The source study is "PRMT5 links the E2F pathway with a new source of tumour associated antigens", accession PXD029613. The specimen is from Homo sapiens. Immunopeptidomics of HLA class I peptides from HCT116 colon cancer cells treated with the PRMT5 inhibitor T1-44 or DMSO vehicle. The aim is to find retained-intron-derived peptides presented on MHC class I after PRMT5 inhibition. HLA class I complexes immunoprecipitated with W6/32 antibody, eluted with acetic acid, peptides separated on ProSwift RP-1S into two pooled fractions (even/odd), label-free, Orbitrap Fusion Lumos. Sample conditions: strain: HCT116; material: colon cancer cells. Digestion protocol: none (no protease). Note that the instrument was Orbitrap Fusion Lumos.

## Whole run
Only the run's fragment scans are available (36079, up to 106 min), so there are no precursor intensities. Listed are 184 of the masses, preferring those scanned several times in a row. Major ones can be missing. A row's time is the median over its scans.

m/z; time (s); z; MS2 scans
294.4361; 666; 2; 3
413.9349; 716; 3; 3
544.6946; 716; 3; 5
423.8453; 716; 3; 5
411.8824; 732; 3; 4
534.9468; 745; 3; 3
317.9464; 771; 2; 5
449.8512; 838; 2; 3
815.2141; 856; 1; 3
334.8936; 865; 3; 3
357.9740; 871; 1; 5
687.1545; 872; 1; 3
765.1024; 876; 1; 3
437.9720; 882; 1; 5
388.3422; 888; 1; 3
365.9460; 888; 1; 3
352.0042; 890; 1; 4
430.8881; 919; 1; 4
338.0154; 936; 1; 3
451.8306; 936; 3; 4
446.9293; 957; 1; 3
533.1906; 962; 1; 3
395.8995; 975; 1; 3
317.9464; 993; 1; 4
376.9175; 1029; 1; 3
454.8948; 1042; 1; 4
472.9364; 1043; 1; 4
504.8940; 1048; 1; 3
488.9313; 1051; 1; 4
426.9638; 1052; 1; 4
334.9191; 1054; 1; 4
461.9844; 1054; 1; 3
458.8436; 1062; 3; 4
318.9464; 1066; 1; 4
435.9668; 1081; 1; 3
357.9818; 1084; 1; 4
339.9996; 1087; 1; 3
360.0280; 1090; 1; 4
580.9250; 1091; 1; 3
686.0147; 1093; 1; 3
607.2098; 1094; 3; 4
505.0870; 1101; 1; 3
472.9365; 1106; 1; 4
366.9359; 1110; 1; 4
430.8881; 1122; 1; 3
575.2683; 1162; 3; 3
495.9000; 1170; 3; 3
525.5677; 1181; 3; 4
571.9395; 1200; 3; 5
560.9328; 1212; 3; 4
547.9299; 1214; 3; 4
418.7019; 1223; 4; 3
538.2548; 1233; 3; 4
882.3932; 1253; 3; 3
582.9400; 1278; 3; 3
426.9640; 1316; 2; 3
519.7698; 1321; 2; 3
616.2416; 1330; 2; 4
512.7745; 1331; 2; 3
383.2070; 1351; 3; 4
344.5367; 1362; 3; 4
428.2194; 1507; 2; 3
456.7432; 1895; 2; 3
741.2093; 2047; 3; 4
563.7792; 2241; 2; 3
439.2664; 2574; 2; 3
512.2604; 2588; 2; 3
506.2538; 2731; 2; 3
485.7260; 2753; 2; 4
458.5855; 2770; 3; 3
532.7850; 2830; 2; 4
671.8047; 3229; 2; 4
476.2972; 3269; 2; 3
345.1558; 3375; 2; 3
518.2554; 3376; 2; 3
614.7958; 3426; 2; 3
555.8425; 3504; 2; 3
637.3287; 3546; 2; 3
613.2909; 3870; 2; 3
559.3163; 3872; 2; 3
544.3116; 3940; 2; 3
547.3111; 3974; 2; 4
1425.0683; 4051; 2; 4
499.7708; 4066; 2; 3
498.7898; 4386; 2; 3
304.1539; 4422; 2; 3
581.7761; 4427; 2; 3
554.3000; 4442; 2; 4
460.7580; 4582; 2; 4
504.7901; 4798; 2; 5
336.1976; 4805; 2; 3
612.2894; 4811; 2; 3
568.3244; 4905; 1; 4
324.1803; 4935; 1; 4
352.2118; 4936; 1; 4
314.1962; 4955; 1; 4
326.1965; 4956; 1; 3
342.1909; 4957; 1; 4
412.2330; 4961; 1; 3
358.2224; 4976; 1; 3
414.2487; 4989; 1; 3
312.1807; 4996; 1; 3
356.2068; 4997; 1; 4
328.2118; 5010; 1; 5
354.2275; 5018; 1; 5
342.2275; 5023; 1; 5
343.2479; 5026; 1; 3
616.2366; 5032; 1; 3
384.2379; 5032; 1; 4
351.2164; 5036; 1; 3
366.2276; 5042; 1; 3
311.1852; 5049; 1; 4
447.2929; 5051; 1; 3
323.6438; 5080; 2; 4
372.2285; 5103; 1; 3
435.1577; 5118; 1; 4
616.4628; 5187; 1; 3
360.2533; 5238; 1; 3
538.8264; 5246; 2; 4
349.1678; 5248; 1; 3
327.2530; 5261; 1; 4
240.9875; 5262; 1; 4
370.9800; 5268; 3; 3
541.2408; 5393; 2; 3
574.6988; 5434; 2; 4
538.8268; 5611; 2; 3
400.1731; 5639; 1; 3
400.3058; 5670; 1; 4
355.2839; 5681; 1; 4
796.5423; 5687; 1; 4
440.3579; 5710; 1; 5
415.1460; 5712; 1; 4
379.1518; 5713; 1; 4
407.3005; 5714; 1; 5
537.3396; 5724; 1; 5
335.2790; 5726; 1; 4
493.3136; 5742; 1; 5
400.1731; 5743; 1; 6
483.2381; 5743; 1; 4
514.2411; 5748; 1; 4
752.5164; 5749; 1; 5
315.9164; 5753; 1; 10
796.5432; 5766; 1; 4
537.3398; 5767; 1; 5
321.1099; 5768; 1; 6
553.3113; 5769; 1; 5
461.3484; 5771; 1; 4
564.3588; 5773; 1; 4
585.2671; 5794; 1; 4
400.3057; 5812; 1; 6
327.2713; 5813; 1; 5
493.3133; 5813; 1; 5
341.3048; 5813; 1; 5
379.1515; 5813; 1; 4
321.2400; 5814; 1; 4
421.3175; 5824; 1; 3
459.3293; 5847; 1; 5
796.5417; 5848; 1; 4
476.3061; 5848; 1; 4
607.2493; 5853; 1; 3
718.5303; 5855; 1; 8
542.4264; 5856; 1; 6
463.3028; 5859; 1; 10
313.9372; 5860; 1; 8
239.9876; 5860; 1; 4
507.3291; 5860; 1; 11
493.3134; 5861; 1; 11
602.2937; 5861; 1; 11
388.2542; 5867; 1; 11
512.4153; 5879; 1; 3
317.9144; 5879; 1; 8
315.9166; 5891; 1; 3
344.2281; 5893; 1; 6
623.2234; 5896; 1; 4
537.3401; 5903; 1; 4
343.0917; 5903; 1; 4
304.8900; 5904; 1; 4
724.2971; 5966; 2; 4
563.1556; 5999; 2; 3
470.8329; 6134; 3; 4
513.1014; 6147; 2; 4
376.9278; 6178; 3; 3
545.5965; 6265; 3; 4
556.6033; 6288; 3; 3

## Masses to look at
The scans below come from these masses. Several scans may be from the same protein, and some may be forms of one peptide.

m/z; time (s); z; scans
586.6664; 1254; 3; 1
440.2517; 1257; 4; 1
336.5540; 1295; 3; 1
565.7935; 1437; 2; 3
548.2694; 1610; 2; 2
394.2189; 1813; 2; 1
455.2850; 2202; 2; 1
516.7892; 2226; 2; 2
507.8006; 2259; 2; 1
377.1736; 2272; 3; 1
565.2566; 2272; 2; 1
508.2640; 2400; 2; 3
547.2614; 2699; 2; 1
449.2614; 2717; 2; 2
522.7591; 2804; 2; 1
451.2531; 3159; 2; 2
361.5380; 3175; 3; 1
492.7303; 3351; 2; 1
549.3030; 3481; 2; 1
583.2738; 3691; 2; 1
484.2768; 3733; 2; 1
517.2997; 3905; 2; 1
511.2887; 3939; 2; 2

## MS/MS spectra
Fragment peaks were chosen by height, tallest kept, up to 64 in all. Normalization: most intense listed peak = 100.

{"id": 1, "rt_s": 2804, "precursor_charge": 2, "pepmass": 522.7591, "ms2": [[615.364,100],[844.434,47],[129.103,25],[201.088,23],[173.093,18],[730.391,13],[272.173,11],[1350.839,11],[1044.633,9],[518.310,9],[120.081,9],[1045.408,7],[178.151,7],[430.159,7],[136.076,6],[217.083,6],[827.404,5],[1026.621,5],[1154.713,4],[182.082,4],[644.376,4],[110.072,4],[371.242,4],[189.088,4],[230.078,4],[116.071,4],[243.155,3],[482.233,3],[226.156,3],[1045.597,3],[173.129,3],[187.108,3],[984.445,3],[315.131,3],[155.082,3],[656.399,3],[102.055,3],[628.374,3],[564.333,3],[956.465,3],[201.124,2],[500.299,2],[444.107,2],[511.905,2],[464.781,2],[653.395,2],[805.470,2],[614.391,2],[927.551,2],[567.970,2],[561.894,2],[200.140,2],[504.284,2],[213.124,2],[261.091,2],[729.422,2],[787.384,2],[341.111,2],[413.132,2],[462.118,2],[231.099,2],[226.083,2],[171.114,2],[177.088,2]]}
Plausible peptides:
1. AENDPFVRP - very high, 99%
Peak annotations: 116.071 -> y1+, 272.173 -> y2+, 371.242 -> y3+, 518.310 -> y4+, 615.364 -> y5+, 730.391 -> y6+, 844.434 -> y7+, 201.088 -> b2+, 315.131 -> b3+, 430.159 -> b4+, 500.299 -> y4-H2O+, 827.404 -> y7-NH3+, 413.132 -> b4-NH3+, 173.093 -> a2+, 230.078 -> int(ND), 102.055 -> imm E, 120.081 -> imm F

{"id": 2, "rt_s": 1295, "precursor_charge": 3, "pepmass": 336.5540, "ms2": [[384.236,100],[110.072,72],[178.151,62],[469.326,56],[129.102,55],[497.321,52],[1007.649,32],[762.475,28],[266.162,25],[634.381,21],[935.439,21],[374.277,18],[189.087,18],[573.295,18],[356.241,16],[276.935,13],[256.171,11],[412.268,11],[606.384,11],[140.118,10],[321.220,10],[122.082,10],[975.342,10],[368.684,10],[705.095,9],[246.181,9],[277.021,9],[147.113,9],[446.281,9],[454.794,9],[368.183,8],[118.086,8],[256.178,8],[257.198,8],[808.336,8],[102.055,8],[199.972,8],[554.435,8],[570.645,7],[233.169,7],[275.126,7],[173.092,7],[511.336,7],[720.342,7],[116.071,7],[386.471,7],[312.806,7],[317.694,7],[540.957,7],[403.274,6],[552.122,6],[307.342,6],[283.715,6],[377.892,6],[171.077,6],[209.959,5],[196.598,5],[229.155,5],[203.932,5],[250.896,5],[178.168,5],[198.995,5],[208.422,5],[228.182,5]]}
Plausible peptides:
1. RVAGIHKKV - very high, 99%
Peak annotations: 118.086 -> y1+, 246.181 -> y2+, 374.277 -> y3+, 511.336 -> y4+, 256.171 -> y4++, 256.178 -> b2+, 384.236 -> b4+, 497.321 -> b5+, 634.381 -> b6+, 317.694 -> b6++, 762.475 -> b7+, 229.155 -> y2-NH3+, 228.182 -> a2+, 356.241 -> a4+, 469.326 -> a5+, 606.384 -> a6+, 1007.649 -> prec+, 110.072 -> imm H

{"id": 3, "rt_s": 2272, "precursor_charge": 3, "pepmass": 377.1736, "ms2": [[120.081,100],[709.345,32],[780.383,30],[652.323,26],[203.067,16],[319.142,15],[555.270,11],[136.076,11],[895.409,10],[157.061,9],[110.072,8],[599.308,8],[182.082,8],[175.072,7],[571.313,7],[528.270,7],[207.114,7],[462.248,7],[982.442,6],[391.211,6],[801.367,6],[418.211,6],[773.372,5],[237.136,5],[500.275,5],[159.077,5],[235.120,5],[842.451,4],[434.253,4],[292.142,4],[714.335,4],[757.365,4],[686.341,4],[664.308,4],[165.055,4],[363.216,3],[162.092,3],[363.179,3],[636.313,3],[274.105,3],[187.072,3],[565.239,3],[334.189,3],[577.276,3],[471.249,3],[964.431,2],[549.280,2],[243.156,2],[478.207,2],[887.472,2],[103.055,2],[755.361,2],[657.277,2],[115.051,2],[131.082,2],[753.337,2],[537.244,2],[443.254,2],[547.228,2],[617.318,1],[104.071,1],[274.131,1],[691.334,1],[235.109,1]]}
Plausible peptides:
1. FSDAGPHVHY - very high, 99%
Peak annotations: 182.082 -> y1+, 319.142 -> y2+, 418.211 -> y3+, 555.270 -> y4+, 652.323 -> y5+, 709.345 -> y6+, 780.383 -> y7+, 895.409 -> y8+, 982.442 -> y9+, 235.109 -> b2+, 964.431 -> y9-H2O+, 207.114 -> a2+, 159.077 -> int(DA-CO), 175.072 -> int(SD-CO), 187.072 -> int(DA), 203.067 -> int(SD), 235.120 -> int(PH), 237.136 -> int(HV), 274.105 -> int(SDA), 292.142 -> int(GPH), 334.189 -> int(PHV), 363.179 -> int(AGPH), 391.211 -> int(GPHV), 471.249 -> int(PHVH), 110.072 -> imm H, 120.081 -> imm F, 136.076 -> imm Y

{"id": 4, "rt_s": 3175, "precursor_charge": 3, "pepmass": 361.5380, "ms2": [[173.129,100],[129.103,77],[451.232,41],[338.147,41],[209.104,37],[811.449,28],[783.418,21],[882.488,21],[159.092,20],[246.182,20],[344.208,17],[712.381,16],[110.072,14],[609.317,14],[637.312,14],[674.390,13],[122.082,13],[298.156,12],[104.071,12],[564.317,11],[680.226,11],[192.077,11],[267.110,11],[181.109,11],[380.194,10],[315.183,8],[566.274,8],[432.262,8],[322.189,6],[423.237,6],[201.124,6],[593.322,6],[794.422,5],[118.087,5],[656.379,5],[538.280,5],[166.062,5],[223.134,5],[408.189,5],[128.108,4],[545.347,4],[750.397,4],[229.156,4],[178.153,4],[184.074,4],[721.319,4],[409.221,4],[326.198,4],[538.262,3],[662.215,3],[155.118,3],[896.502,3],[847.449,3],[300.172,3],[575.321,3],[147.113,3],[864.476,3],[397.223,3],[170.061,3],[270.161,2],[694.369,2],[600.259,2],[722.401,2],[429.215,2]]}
Plausible peptides:
1. SLAHELWKV - very high, 99%
Peak annotations: 118.087 -> y1+, 246.182 -> y2+, 432.262 -> y3+, 545.347 -> y4+, 674.390 -> y5+, 811.449 -> y6+, 882.488 -> y7+, 201.124 -> b2+, 409.221 -> b4+, 538.262 -> b5+, 229.156 -> y2-NH3+, 656.379 -> y5-H2O+, 794.422 -> y6-NH3+, 397.223 -> y6-H2O++, 864.476 -> y7-H2O+, 173.129 -> a2+, 322.189 -> int(LAH), 338.147 -> int(AHE), 380.194 -> int(HEL), 429.215 -> int(ELW), 451.232 -> int(LAHE), 566.274 -> int(HELW), 110.072 -> imm H, 159.092 -> imm W

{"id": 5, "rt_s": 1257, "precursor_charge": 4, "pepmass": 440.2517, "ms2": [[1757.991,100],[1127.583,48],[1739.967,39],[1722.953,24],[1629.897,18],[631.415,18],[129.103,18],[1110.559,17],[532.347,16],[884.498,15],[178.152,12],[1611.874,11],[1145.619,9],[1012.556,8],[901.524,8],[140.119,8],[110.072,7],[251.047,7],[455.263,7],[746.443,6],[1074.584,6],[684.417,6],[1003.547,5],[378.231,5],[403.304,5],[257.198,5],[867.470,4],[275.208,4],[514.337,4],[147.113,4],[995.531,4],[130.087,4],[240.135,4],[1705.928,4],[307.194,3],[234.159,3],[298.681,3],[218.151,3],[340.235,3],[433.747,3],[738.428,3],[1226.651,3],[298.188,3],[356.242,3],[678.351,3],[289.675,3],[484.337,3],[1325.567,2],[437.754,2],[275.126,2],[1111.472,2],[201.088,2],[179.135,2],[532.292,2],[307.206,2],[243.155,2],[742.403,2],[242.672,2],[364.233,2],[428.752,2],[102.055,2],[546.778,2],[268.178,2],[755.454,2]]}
Plausible peptides:
1. KRAKEAAEQDVEKKK - very high, 99%
Peak annotations: 147.113 -> y1+, 275.208 -> y2+, 403.304 -> y3+, 532.347 -> y4+, 631.415 -> y5+, 746.443 -> y6+, 437.754 -> y7++, 1003.547 -> y8+, 1074.584 -> y9+, 1145.619 -> y10+, 1629.897 -> y14+, 356.242 -> b3+, 484.337 -> b4+, 242.672 -> b4++, 307.194 -> b5++, 684.417 -> b6+, 755.454 -> b7+, 378.231 -> b7++, 884.498 -> b8+, 1012.556 -> b9+, 1127.583 -> b10+, 1226.651 -> b11+, 678.351 -> b12++, 742.403 -> b13++, 1611.874 -> b14+, 129.103 -> y1-H2O+, 130.087 -> y1-NH3+, 257.198 -> y2-H2O+, 514.337 -> y4-H2O+, 307.206 -> y5-H2O++, 428.752 -> y7-H2O++, 268.178 -> b2-NH3+, 234.159 -> b4-NH3++, 298.188 -> b5-H2O++, 298.681 -> b5-NH3++, 738.428 -> b7-NH3+, 867.470 -> b8-NH3+, 433.747 -> b8-H2O++, 995.531 -> b9-NH3+, 1110.559 -> b10-NH3+, 1757.991 -> prec+, 201.088 -> int(EA), 102.055 -> imm E

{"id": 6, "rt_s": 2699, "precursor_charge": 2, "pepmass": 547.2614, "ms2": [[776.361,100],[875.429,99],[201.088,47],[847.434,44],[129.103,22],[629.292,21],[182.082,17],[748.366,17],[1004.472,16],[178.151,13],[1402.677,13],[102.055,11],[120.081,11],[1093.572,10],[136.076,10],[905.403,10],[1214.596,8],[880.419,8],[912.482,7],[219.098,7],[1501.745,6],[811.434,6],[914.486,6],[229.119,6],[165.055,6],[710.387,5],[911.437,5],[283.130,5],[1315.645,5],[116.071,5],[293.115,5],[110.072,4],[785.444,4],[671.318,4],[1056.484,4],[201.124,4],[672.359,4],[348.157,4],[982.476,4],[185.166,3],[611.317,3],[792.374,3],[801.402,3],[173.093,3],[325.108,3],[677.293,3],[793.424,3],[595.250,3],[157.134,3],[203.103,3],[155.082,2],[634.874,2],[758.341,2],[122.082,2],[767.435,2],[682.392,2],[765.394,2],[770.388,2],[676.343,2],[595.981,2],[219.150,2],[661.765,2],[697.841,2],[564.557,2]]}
Plausible peptides:
1. VEREDFVEA - very high, 99%
Peak annotations: 219.098 -> y2+, 229.119 -> b2+, 629.292 -> b5+, 776.361 -> b6+, 875.429 -> b7+, 1004.472 -> b8+, 201.088 -> y2-H2O+, 201.124 -> a2+, 748.366 -> a6+, 847.434 -> a7+, 102.055 -> imm E, 120.081 -> imm F

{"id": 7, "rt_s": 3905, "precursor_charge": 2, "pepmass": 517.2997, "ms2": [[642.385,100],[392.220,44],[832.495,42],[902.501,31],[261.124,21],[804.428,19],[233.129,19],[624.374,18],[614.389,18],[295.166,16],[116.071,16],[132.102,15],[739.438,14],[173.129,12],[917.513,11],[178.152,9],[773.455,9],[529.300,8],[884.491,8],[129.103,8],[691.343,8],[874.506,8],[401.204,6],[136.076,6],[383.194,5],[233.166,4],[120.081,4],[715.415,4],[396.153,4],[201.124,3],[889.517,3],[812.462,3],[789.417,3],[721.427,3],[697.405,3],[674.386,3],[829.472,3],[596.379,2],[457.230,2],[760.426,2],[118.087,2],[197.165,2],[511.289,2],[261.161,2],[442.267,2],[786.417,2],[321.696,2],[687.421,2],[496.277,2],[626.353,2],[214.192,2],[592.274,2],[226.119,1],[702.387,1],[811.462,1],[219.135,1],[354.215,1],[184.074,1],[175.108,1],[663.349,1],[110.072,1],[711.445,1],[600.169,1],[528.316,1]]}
Plausible peptides:
1. KIAESIPYL - very high, 99%
Peak annotations: 132.102 -> y1+, 295.166 -> y2+, 392.220 -> y3+, 442.267 -> b4+, 529.300 -> b5+, 642.385 -> b6+, 321.696 -> b6++, 739.438 -> b7+, 902.501 -> b8+, 511.289 -> b5-H2O+, 624.374 -> b6-H2O+, 721.427 -> b7-H2O+, 884.491 -> b8-H2O+, 214.192 -> a2+, 614.389 -> a6+, 711.445 -> a7+, 874.506 -> a8+, 173.129 -> int(SI-CO), 201.124 -> int(SI), 233.129 -> int(PY-CO), 261.124 -> int(PY), 401.204 -> int(IAES), 136.076 -> imm Y

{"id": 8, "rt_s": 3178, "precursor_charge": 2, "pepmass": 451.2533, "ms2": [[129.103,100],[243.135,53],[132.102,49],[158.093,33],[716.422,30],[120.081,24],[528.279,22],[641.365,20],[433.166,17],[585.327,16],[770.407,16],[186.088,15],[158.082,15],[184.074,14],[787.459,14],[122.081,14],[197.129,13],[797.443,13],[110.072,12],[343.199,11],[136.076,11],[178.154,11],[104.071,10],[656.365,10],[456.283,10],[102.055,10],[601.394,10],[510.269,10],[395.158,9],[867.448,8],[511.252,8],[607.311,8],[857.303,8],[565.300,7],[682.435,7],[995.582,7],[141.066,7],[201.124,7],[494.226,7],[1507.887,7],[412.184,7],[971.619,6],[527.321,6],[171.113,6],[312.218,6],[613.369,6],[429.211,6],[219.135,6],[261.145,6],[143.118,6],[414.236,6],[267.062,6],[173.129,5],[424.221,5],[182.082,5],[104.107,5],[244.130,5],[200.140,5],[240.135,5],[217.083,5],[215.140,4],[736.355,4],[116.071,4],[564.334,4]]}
Plausible peptides:
1. NADKVLEL - very high, 99%
Peak annotations: 132.102 -> y1+, 261.145 -> y2+, 601.394 -> y5+, 716.422 -> y6+, 787.459 -> y7+, 186.088 -> b2+, 429.211 -> b4+, 528.279 -> b5+, 641.365 -> b6+, 770.407 -> b7+, 243.135 -> y2-H2O+, 412.184 -> b4-NH3+, 510.269 -> b5-H2O+, 511.252 -> b5-NH3+, 158.093 -> a2+, 613.369 -> a6+, 343.199 -> int(DKV), 414.236 -> int(ADKV), 456.283 -> int(DKVL), 102.055 -> imm E

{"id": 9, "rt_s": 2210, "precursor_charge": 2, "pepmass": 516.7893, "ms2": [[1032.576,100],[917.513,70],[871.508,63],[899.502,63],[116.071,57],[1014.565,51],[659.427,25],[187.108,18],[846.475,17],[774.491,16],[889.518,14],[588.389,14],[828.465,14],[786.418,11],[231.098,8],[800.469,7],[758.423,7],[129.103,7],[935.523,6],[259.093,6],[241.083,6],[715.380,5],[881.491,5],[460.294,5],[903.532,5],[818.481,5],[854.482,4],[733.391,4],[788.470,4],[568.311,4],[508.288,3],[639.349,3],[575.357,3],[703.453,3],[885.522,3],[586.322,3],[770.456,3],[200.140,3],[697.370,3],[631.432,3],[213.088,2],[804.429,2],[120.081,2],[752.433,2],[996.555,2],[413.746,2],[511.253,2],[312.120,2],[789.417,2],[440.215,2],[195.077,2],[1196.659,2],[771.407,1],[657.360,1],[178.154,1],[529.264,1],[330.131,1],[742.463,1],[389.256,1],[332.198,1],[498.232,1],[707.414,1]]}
Plausible peptides:
1. EEAKKFLAP - very high, 99%
Peak annotations: 116.071 -> y1+, 187.108 -> y2+, 575.357 -> y5+, 703.453 -> y6+, 774.491 -> y7+, 903.532 -> y8+, 259.093 -> b2+, 330.131 -> b3+, 586.322 -> b5+, 733.391 -> b6+, 846.475 -> b7+, 917.513 -> b8+, 885.522 -> y8-H2O+, 241.083 -> b2-H2O+, 312.120 -> b3-H2O+, 440.215 -> b4-H2O+, 568.311 -> b5-H2O+, 715.380 -> b6-H2O+, 828.465 -> b7-H2O+, 899.502 -> b8-H2O+, 231.098 -> a2+, 818.481 -> a7+, 889.518 -> a8+, 1032.576 -> prec+, 200.140 -> int(AK), 332.198 -> int(FLA), 389.256 -> int(KFL), 460.294 -> int(KFLA), 120.081 -> imm F

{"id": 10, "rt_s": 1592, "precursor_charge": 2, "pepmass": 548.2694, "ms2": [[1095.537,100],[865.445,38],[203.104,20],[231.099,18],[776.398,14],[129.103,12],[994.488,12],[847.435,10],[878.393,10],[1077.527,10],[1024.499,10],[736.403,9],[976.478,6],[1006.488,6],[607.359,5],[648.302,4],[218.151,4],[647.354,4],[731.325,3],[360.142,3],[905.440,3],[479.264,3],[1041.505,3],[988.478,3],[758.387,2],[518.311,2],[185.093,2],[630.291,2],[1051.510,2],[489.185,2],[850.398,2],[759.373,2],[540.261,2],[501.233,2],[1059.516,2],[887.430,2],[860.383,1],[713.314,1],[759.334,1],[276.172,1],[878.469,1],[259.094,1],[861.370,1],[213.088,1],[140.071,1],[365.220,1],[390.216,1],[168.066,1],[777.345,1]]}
Plausible peptides:
1. TEEEKNFKA - very high, 99%
Peak annotations: 218.151 -> y2+, 365.220 -> y3+, 479.264 -> y4+, 607.359 -> y5+, 736.403 -> y6+, 865.445 -> y7+, 994.488 -> y8+, 231.099 -> b2+, 360.142 -> b3+, 489.185 -> b4+, 731.325 -> b6+, 878.393 -> b7+, 1006.488 -> b8+, 847.435 -> y7-H2O+, 976.478 -> y8-H2O+, 213.088 -> b2-H2O+, 713.314 -> b6-H2O+, 860.383 -> b7-H2O+, 861.370 -> b7-NH3+, 988.478 -> b8-H2O+, 203.104 -> a2+, 850.398 -> a7+, 1095.537 -> prec+, 259.094 -> int(EE), 276.172 -> int(FK), 390.216 -> int(KNF), 501.233 -> int(EEKN), 518.311 -> int(KNFK)

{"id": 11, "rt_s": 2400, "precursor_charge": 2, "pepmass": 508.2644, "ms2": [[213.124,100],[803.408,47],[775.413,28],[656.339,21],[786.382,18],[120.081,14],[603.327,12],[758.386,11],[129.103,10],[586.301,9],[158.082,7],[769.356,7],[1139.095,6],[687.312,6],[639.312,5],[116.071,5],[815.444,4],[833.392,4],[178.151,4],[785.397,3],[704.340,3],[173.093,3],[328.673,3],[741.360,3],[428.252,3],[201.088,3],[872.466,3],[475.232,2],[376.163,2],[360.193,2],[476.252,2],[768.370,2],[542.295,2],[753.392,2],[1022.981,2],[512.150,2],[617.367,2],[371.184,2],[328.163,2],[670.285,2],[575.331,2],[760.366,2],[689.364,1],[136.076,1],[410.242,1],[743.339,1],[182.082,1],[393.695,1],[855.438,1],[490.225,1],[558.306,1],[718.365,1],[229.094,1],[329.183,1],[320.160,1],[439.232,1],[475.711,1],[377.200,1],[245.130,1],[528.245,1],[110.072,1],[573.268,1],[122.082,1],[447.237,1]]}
Plausible peptides:
1. AEKVNNFPP - very high, 99%
Peak annotations: 116.071 -> y1+, 213.124 -> y2+, 360.193 -> y3+, 815.444 -> y7+, 201.088 -> b2+, 329.183 -> b3+, 428.252 -> b4+, 542.295 -> b5+, 656.339 -> b6+, 328.673 -> b6++, 803.408 -> b7+, 410.242 -> b4-H2O+, 639.312 -> b6-NH3+, 320.160 -> b6-NH3++, 785.397 -> b7-H2O+, 786.382 -> b7-NH3+, 393.695 -> b7-NH3++, 173.093 -> a2+, 775.413 -> a7+, 229.094 -> int(NN), 245.130 -> int(FP), 328.163 -> int(VNN), 376.163 -> int(NNF), 475.232 -> int(VNNF), 120.081 -> imm F

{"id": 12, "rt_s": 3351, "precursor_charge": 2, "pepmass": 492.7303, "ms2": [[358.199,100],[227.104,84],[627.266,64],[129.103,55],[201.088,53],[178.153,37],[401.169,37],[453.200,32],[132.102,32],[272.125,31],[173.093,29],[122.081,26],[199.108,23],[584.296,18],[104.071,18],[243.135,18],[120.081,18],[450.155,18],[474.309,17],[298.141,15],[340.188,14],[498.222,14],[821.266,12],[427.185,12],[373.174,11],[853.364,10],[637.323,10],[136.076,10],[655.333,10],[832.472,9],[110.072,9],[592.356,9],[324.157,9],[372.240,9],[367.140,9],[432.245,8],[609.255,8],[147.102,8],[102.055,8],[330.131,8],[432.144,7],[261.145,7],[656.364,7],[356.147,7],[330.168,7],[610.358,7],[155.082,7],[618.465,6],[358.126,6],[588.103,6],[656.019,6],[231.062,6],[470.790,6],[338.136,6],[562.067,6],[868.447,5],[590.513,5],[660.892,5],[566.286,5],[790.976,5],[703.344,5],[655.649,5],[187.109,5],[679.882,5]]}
Plausible peptides:
1. AEAEPEPEL - very high, 99%
Peak annotations: 132.102 -> y1+, 261.145 -> y2+, 358.199 -> y3+, 584.296 -> y5+, 201.088 -> b2+, 272.125 -> b3+, 401.169 -> b4+, 498.222 -> b5+, 627.266 -> b6+, 853.364 -> b8+, 243.135 -> y2-H2O+, 340.188 -> y3-H2O+, 566.286 -> y5-H2O+, 609.255 -> b6-H2O+, 173.093 -> a2+, 373.174 -> a4+, 199.108 -> int(EP-CO), 227.104 -> int(EP), 298.141 -> int(AEP), 324.157 -> int(PEP), 330.131 -> int(EAE), 338.136 -> int(EPE-H2O), 356.147 -> int(EPE), 427.185 -> int(EAEP), 453.200 -> int(EPEP), 102.055 -> imm E

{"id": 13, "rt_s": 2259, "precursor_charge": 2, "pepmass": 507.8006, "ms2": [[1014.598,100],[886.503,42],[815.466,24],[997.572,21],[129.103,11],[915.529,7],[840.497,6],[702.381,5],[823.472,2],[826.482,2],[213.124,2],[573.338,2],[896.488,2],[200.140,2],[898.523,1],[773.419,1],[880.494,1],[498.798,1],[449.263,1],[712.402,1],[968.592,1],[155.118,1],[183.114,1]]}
Plausible peptides:
1. KALERLEGV - very high, 99%
Peak annotations: 573.338 -> y5+, 702.381 -> y6+, 815.466 -> y7+, 886.503 -> y8+, 200.140 -> b2+, 840.497 -> b7+, 449.263 -> b8++, 183.114 -> b2-NH3+, 213.124 -> b4-NH3++, 823.472 -> b7-NH3+, 880.494 -> b8-NH3+, 498.798 -> prec-H2O++, 1014.598 -> prec+

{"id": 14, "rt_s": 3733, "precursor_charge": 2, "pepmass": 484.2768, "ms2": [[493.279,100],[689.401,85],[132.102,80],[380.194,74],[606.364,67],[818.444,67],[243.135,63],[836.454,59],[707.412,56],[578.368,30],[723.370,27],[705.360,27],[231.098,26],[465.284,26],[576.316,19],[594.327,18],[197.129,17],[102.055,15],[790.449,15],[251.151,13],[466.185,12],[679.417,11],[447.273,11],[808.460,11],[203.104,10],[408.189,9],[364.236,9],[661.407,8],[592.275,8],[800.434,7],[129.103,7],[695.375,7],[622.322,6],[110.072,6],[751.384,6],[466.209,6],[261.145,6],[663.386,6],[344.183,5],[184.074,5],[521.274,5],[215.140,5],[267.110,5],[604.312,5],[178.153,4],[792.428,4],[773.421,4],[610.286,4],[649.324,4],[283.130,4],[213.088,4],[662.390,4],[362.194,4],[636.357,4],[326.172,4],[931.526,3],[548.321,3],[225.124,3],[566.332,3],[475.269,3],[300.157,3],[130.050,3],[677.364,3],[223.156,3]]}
Plausible peptides:
1. HELLLTEL - very low, 35%
2. IHIETIEI - very low, 25%
3. LEHLITEL - very low, 25%
4. HELITLEI - very low, 5%
More than one peptide fits the precursor and some of the fragments.
Peak annotations (best match): 132.102 -> y1+, 261.145 -> y2+, 362.194 -> y3+, 267.110 -> b2+, 380.194 -> b3+, 493.279 -> b4+, 606.364 -> b5+, 707.412 -> b6+, 836.454 -> b7+, 243.135 -> y2-H2O+, 344.183 -> y3-H2O+, 689.401 -> b6-H2O+, 818.444 -> b7-H2O+, 465.284 -> a4+, 578.368 -> a5+, 679.417 -> a6+, 808.460 -> a7+, 197.129 -> int(LT-H2O), 203.104 -> int(TE-CO), 213.088 -> int(TE-H2O), 215.140 -> int(LT), 231.098 -> int(TE), 102.055 -> imm E, 110.072 -> imm H

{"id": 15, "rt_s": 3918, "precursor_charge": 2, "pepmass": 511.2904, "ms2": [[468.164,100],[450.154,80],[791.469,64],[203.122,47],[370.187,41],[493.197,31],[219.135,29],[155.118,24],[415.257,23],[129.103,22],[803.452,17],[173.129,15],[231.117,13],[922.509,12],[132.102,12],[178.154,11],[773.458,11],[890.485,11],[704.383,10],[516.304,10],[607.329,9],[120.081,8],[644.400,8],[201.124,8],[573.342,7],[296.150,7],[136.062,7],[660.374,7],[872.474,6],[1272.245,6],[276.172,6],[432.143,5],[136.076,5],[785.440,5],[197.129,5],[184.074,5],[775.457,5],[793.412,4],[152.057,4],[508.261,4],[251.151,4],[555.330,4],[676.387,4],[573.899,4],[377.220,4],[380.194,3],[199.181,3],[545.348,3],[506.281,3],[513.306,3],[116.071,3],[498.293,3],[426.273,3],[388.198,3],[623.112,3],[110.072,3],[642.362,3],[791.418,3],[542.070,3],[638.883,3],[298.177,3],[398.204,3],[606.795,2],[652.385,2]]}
Plausible peptides:
1. VMFKTPVSI - very high, 99%
Peak annotations: 132.102 -> y1+, 219.135 -> y2+, 415.257 -> y4+, 516.304 -> y5+, 644.400 -> y6+, 791.469 -> y7+, 922.509 -> y8+, 231.117 -> b2+, 506.281 -> b4+, 607.329 -> b5+, 704.383 -> b6+, 803.452 -> b7+, 890.485 -> b8+, 201.124 -> y2-H2O+, 498.293 -> y5-H2O+, 773.458 -> y7-H2O+, 785.440 -> b7-H2O+, 872.474 -> b8-H2O+, 203.122 -> a2+, 676.387 -> a6+, 775.457 -> a7+, 298.177 -> int(TPV), 377.220 -> int(FKT), 426.273 -> int(KTPV), 508.261 -> int(MFKT), 120.081 -> imm F

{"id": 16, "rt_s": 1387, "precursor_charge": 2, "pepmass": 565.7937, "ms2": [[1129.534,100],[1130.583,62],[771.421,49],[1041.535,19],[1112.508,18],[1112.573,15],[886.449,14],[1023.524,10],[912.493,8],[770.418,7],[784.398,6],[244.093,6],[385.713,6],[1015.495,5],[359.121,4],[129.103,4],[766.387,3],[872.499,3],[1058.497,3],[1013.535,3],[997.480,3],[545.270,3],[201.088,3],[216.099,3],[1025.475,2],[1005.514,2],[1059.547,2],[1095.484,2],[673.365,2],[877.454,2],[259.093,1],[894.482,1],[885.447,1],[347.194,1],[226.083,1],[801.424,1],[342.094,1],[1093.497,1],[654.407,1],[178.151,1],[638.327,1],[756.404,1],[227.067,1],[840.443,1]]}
Plausible peptides:
1. EELRQQKEA - very high, 99%
Peak annotations: 347.194 -> y3+, 872.499 -> y7+, 259.093 -> b2+, 784.398 -> b6+, 912.493 -> b7+, 1041.535 -> b8+, 201.088 -> y2-H2O+, 638.327 -> b5-H2O+, 766.387 -> b6-H2O+, 894.482 -> b7-H2O+, 1023.524 -> b8-H2O+, 756.404 -> a6+, 1013.535 -> a8+, 1130.583 -> prec+
Further peaks fit a co-eluting peptide: NEDPKDRPSA (2+), giving 244.093 -> b2+, 359.121 -> b3+, 545.270 -> y5+, 673.365 -> y6+, 770.418 -> y7+, 885.447 -> y8+

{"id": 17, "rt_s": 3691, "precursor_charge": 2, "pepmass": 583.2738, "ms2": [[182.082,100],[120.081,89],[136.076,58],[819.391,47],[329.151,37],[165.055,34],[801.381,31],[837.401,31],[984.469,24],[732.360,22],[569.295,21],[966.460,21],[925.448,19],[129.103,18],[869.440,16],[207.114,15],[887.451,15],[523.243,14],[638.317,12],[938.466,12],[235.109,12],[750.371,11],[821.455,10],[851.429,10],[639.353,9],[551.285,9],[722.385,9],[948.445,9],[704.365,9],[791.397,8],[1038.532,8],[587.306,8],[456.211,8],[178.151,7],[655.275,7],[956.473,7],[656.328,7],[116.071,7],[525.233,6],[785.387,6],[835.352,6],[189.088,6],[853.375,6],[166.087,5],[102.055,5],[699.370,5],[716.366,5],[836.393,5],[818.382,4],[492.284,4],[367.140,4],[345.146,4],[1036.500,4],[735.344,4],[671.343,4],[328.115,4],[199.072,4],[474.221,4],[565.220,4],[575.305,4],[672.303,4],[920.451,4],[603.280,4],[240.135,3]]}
Plausible peptides:
1. ESEKLYSFY - very high, 99%
Peak annotations: 182.082 -> y1+, 329.151 -> y2+, 1036.500 -> y8+, 474.221 -> b4+, 587.306 -> b5+, 750.371 -> b6+, 837.401 -> b7+, 984.469 -> b8+, 199.072 -> b2-H2O+, 328.115 -> b3-H2O+, 456.211 -> b4-H2O+, 569.295 -> b5-H2O+, 732.360 -> b6-H2O+, 819.391 -> b7-H2O+, 966.460 -> b8-H2O+, 102.055 -> a1+, 189.088 -> a2+, 956.473 -> a8+, 207.114 -> int(SF-CO), 235.109 -> int(SF), 492.284 -> int(KLYS), 120.081 -> imm F, 136.076 -> imm Y

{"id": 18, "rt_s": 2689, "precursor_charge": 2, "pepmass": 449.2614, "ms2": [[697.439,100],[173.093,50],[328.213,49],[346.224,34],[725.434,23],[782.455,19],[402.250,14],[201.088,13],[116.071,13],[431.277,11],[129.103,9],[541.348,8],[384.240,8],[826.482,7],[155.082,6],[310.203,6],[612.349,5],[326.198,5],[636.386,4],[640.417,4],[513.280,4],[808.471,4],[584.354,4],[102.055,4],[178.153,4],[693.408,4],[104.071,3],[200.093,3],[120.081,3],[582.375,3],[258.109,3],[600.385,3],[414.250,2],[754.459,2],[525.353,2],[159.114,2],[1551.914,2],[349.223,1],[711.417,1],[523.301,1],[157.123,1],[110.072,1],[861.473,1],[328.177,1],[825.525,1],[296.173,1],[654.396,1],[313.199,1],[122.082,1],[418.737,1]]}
Plausible peptides:
1. AEGVRVLGP - very high, 99%
Peak annotations: 116.071 -> y1+, 173.093 -> y2+, 541.348 -> y5+, 640.417 -> y6+, 697.439 -> y7+, 349.223 -> y7++, 826.482 -> y8+, 201.088 -> b2+, 258.109 -> b3+, 513.280 -> b5+, 612.349 -> b6+, 725.434 -> b7+, 782.455 -> b8+, 155.082 -> y2-H2O+, 808.471 -> y8-H2O+, 584.354 -> a6+, 754.459 -> a8+, 313.199 -> int(GVR), 102.055 -> imm E

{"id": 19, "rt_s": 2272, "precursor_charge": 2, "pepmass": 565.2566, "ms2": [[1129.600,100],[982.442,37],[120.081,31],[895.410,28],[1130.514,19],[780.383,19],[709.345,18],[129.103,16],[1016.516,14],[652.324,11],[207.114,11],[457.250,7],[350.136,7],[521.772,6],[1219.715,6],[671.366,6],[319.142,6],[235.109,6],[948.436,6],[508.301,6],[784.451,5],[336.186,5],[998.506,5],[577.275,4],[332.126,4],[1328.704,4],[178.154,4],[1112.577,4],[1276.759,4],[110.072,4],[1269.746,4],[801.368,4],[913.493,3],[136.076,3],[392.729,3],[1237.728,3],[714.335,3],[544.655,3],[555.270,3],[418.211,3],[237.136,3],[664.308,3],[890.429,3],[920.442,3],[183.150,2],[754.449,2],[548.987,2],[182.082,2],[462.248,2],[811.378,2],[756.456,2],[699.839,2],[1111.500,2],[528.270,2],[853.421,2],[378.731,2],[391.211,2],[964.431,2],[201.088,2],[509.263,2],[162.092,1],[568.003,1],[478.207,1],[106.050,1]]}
Same neutral mass as scan 3, in a different charge state and at about the same time. The peaks in common include that scan's y2+, y3+, y4+, y5+, y6+, y7+, y8+ and y9+.
Plausible peptides:
1. FSDAGPHVHY - very high, 99%
Peak annotations: 182.082 -> y1+, 319.142 -> y2+, 418.211 -> y3+, 555.270 -> y4+, 652.324 -> y5+, 709.345 -> y6+, 780.383 -> y7+, 895.410 -> y8+, 982.442 -> y9+, 235.109 -> b2+, 350.136 -> b3+, 811.378 -> b8+, 948.436 -> b9+, 964.431 -> y9-H2O+, 332.126 -> b3-H2O+, 207.114 -> a2+, 920.442 -> a9+, 237.136 -> int(HV), 391.211 -> int(GPHV), 110.072 -> imm H, 120.081 -> imm F, 136.076 -> imm Y

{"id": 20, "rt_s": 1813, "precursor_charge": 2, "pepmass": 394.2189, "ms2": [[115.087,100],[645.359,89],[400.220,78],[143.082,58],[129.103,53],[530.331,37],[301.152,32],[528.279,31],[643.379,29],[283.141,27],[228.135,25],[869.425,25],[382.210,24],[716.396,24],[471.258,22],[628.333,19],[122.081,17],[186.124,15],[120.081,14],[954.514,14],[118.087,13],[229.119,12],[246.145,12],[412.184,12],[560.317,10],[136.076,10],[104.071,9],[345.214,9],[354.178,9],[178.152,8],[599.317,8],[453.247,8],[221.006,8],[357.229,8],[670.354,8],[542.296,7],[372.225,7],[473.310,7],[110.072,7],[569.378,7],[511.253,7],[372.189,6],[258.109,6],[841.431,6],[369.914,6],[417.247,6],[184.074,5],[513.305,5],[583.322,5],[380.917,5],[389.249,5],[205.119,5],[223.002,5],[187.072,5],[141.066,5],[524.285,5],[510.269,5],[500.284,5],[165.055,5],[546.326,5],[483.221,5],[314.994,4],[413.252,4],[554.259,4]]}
Plausible peptides:
1. AADGKVQV - very high, 99%
Peak annotations: 118.087 -> y1+, 246.145 -> y2+, 345.214 -> y3+, 473.310 -> y4+, 530.331 -> y5+, 645.359 -> y6+, 716.396 -> y7+, 143.082 -> b2+, 258.109 -> b3+, 542.296 -> b6+, 670.354 -> b7+, 228.135 -> y2-H2O+, 229.119 -> y2-NH3+, 513.305 -> y5-NH3+, 628.333 -> y6-NH3+, 524.285 -> b6-H2O+, 115.087 -> a2+, 301.152 -> int(DGK), 372.189 -> int(ADGK), 400.220 -> int(DGKV), 413.252 -> int(GKVQ)

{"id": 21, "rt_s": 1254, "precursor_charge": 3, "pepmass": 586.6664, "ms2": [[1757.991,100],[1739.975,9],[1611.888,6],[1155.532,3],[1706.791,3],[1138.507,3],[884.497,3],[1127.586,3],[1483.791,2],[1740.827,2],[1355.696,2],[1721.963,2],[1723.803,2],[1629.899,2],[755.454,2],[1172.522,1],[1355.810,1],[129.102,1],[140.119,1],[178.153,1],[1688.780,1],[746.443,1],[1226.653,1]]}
Same neutral mass as scan 5, in a different charge state and at about the same time. Shared peaks include that scan's b7+, b8+, b10+, b11+, b14+, y6+ and y14+.
Plausible peptides:
1. KRAKEAAEQDVEKKK - high, 90%
Peak annotations: 746.443 -> y6+, 1629.899 -> y14+, 755.454 -> b7+, 884.497 -> b8+, 1127.586 -> b10+, 1226.653 -> b11+, 1355.696 -> b12+, 1483.791 -> b13+, 1611.888 -> b14+, 129.102 -> y1-H2O+, 1757.991 -> prec+

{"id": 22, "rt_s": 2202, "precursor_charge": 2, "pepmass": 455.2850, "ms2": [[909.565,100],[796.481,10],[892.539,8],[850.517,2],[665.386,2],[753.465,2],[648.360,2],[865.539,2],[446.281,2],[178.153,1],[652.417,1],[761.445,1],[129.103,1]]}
Plausible peptides:
1. RTGPPRLL - high, 90%
Peak annotations: 652.417 -> y6+, 753.465 -> y7+, 665.386 -> b6+, 648.360 -> b6-NH3+, 761.445 -> b7-NH3+, 446.281 -> prec-H2O++, 909.565 -> prec+

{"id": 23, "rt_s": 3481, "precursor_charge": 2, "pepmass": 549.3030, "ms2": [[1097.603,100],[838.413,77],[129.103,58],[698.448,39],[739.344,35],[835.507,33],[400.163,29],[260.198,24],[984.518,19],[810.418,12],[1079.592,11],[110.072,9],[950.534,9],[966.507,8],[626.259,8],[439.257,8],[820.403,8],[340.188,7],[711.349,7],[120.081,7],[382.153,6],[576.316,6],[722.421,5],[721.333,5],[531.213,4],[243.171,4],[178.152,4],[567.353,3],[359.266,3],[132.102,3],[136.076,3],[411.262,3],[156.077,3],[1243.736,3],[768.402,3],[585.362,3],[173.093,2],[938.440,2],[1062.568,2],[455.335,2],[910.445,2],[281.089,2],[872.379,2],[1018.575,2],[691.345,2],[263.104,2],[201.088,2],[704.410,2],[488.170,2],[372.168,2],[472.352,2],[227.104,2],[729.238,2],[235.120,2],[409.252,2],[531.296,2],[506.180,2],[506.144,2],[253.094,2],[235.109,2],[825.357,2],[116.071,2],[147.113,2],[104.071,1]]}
Plausible peptides:
1. FDHPELVKL - very high, 99%
Peak annotations: 132.102 -> y1+, 260.198 -> y2+, 359.266 -> y3+, 472.352 -> y4+, 698.448 -> y6+, 835.507 -> y7+, 950.534 -> y8+, 263.104 -> b2+, 400.163 -> b3+, 626.259 -> b5+, 739.344 -> b6+, 838.413 -> b7+, 966.507 -> b8+, 243.171 -> y2-NH3+, 409.252 -> y7-H2O++, 382.153 -> b3-H2O+, 721.333 -> b6-H2O+, 820.403 -> b7-H2O+, 235.109 -> a2+, 372.168 -> a3+, 711.349 -> a6+, 810.418 -> a7+, 1097.603 -> prec+, 227.104 -> int(PE), 235.120 -> int(HP), 253.094 -> int(DH), 340.188 -> int(PEL), 439.257 -> int(PELV), 567.353 -> int(PELVK), 110.072 -> imm H, 120.081 -> imm F

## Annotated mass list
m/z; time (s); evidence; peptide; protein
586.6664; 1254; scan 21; KRAKEAAEQDVEKKK; RPL13
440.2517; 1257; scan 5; KRAKEAAEQDVEKKK; RPL13
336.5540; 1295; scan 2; RVAGIHKKV; RPL13
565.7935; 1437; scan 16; EELRQQKEA; TPX2
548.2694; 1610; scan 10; TEEEKNFKA; RPL13
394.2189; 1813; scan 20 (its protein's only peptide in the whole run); AADGKVQV; CFD (rests on one peptide)
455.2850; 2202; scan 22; RTGPPRLL; ARAP1
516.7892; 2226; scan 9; EEAKKFLAP; XRCC5
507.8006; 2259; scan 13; KALERLEGV; DYNC1H1
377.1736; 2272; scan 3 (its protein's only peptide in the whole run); FSDAGPHVHY; FGF19 (rests on one peptide)
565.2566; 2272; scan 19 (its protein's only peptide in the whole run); FSDAGPHVHY; FGF19 (rests on one peptide)
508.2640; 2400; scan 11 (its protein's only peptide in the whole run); AEKVNNFPP; SCAMP5 (rests on one peptide)
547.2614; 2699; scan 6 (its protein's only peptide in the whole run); VEREDFVEA; ABTB1 (rests on one peptide)
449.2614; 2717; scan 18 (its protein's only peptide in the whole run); AEGVRVLGP; DHODH (rests on one peptide)
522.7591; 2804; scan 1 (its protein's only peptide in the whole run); AENDPFVRP; TLK1 (rests on one peptide)
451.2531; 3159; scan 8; NADKVLEL; NUP93
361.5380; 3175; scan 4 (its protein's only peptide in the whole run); SLAHELWKV; TNRC6A (rests on one peptide)
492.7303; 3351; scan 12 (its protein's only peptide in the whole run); AEAEPEPEL; P3H4 (or a close relative) (rests on one peptide)
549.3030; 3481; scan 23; FDHPELVKL; CCT2
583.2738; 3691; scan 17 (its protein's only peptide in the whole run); ESEKLYSFY; SMYD3 (rests on one peptide)
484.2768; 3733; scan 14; HELLLTEL (only a guess); -
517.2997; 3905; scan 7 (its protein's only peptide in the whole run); KIAESIPYL; ASPH (rests on one peptide)
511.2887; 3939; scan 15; VMFKTPVSI; DYNC1H1

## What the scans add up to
- Scans 2, 5, 10 and 21: 3 peptides of Large ribosomal subunit protein eL13 (RPL13, P26373). These scans cover residues 82-90, 170-178 and 197-211 of its 211 residues.
- Scans 13 and 15: 2 peptides of Cytoplasmic dynein 1 heavy chain 1 (DYNC1H1, Q14204). These scans cover residues 1684-1692 and 2239-2247 of its 4646 residues.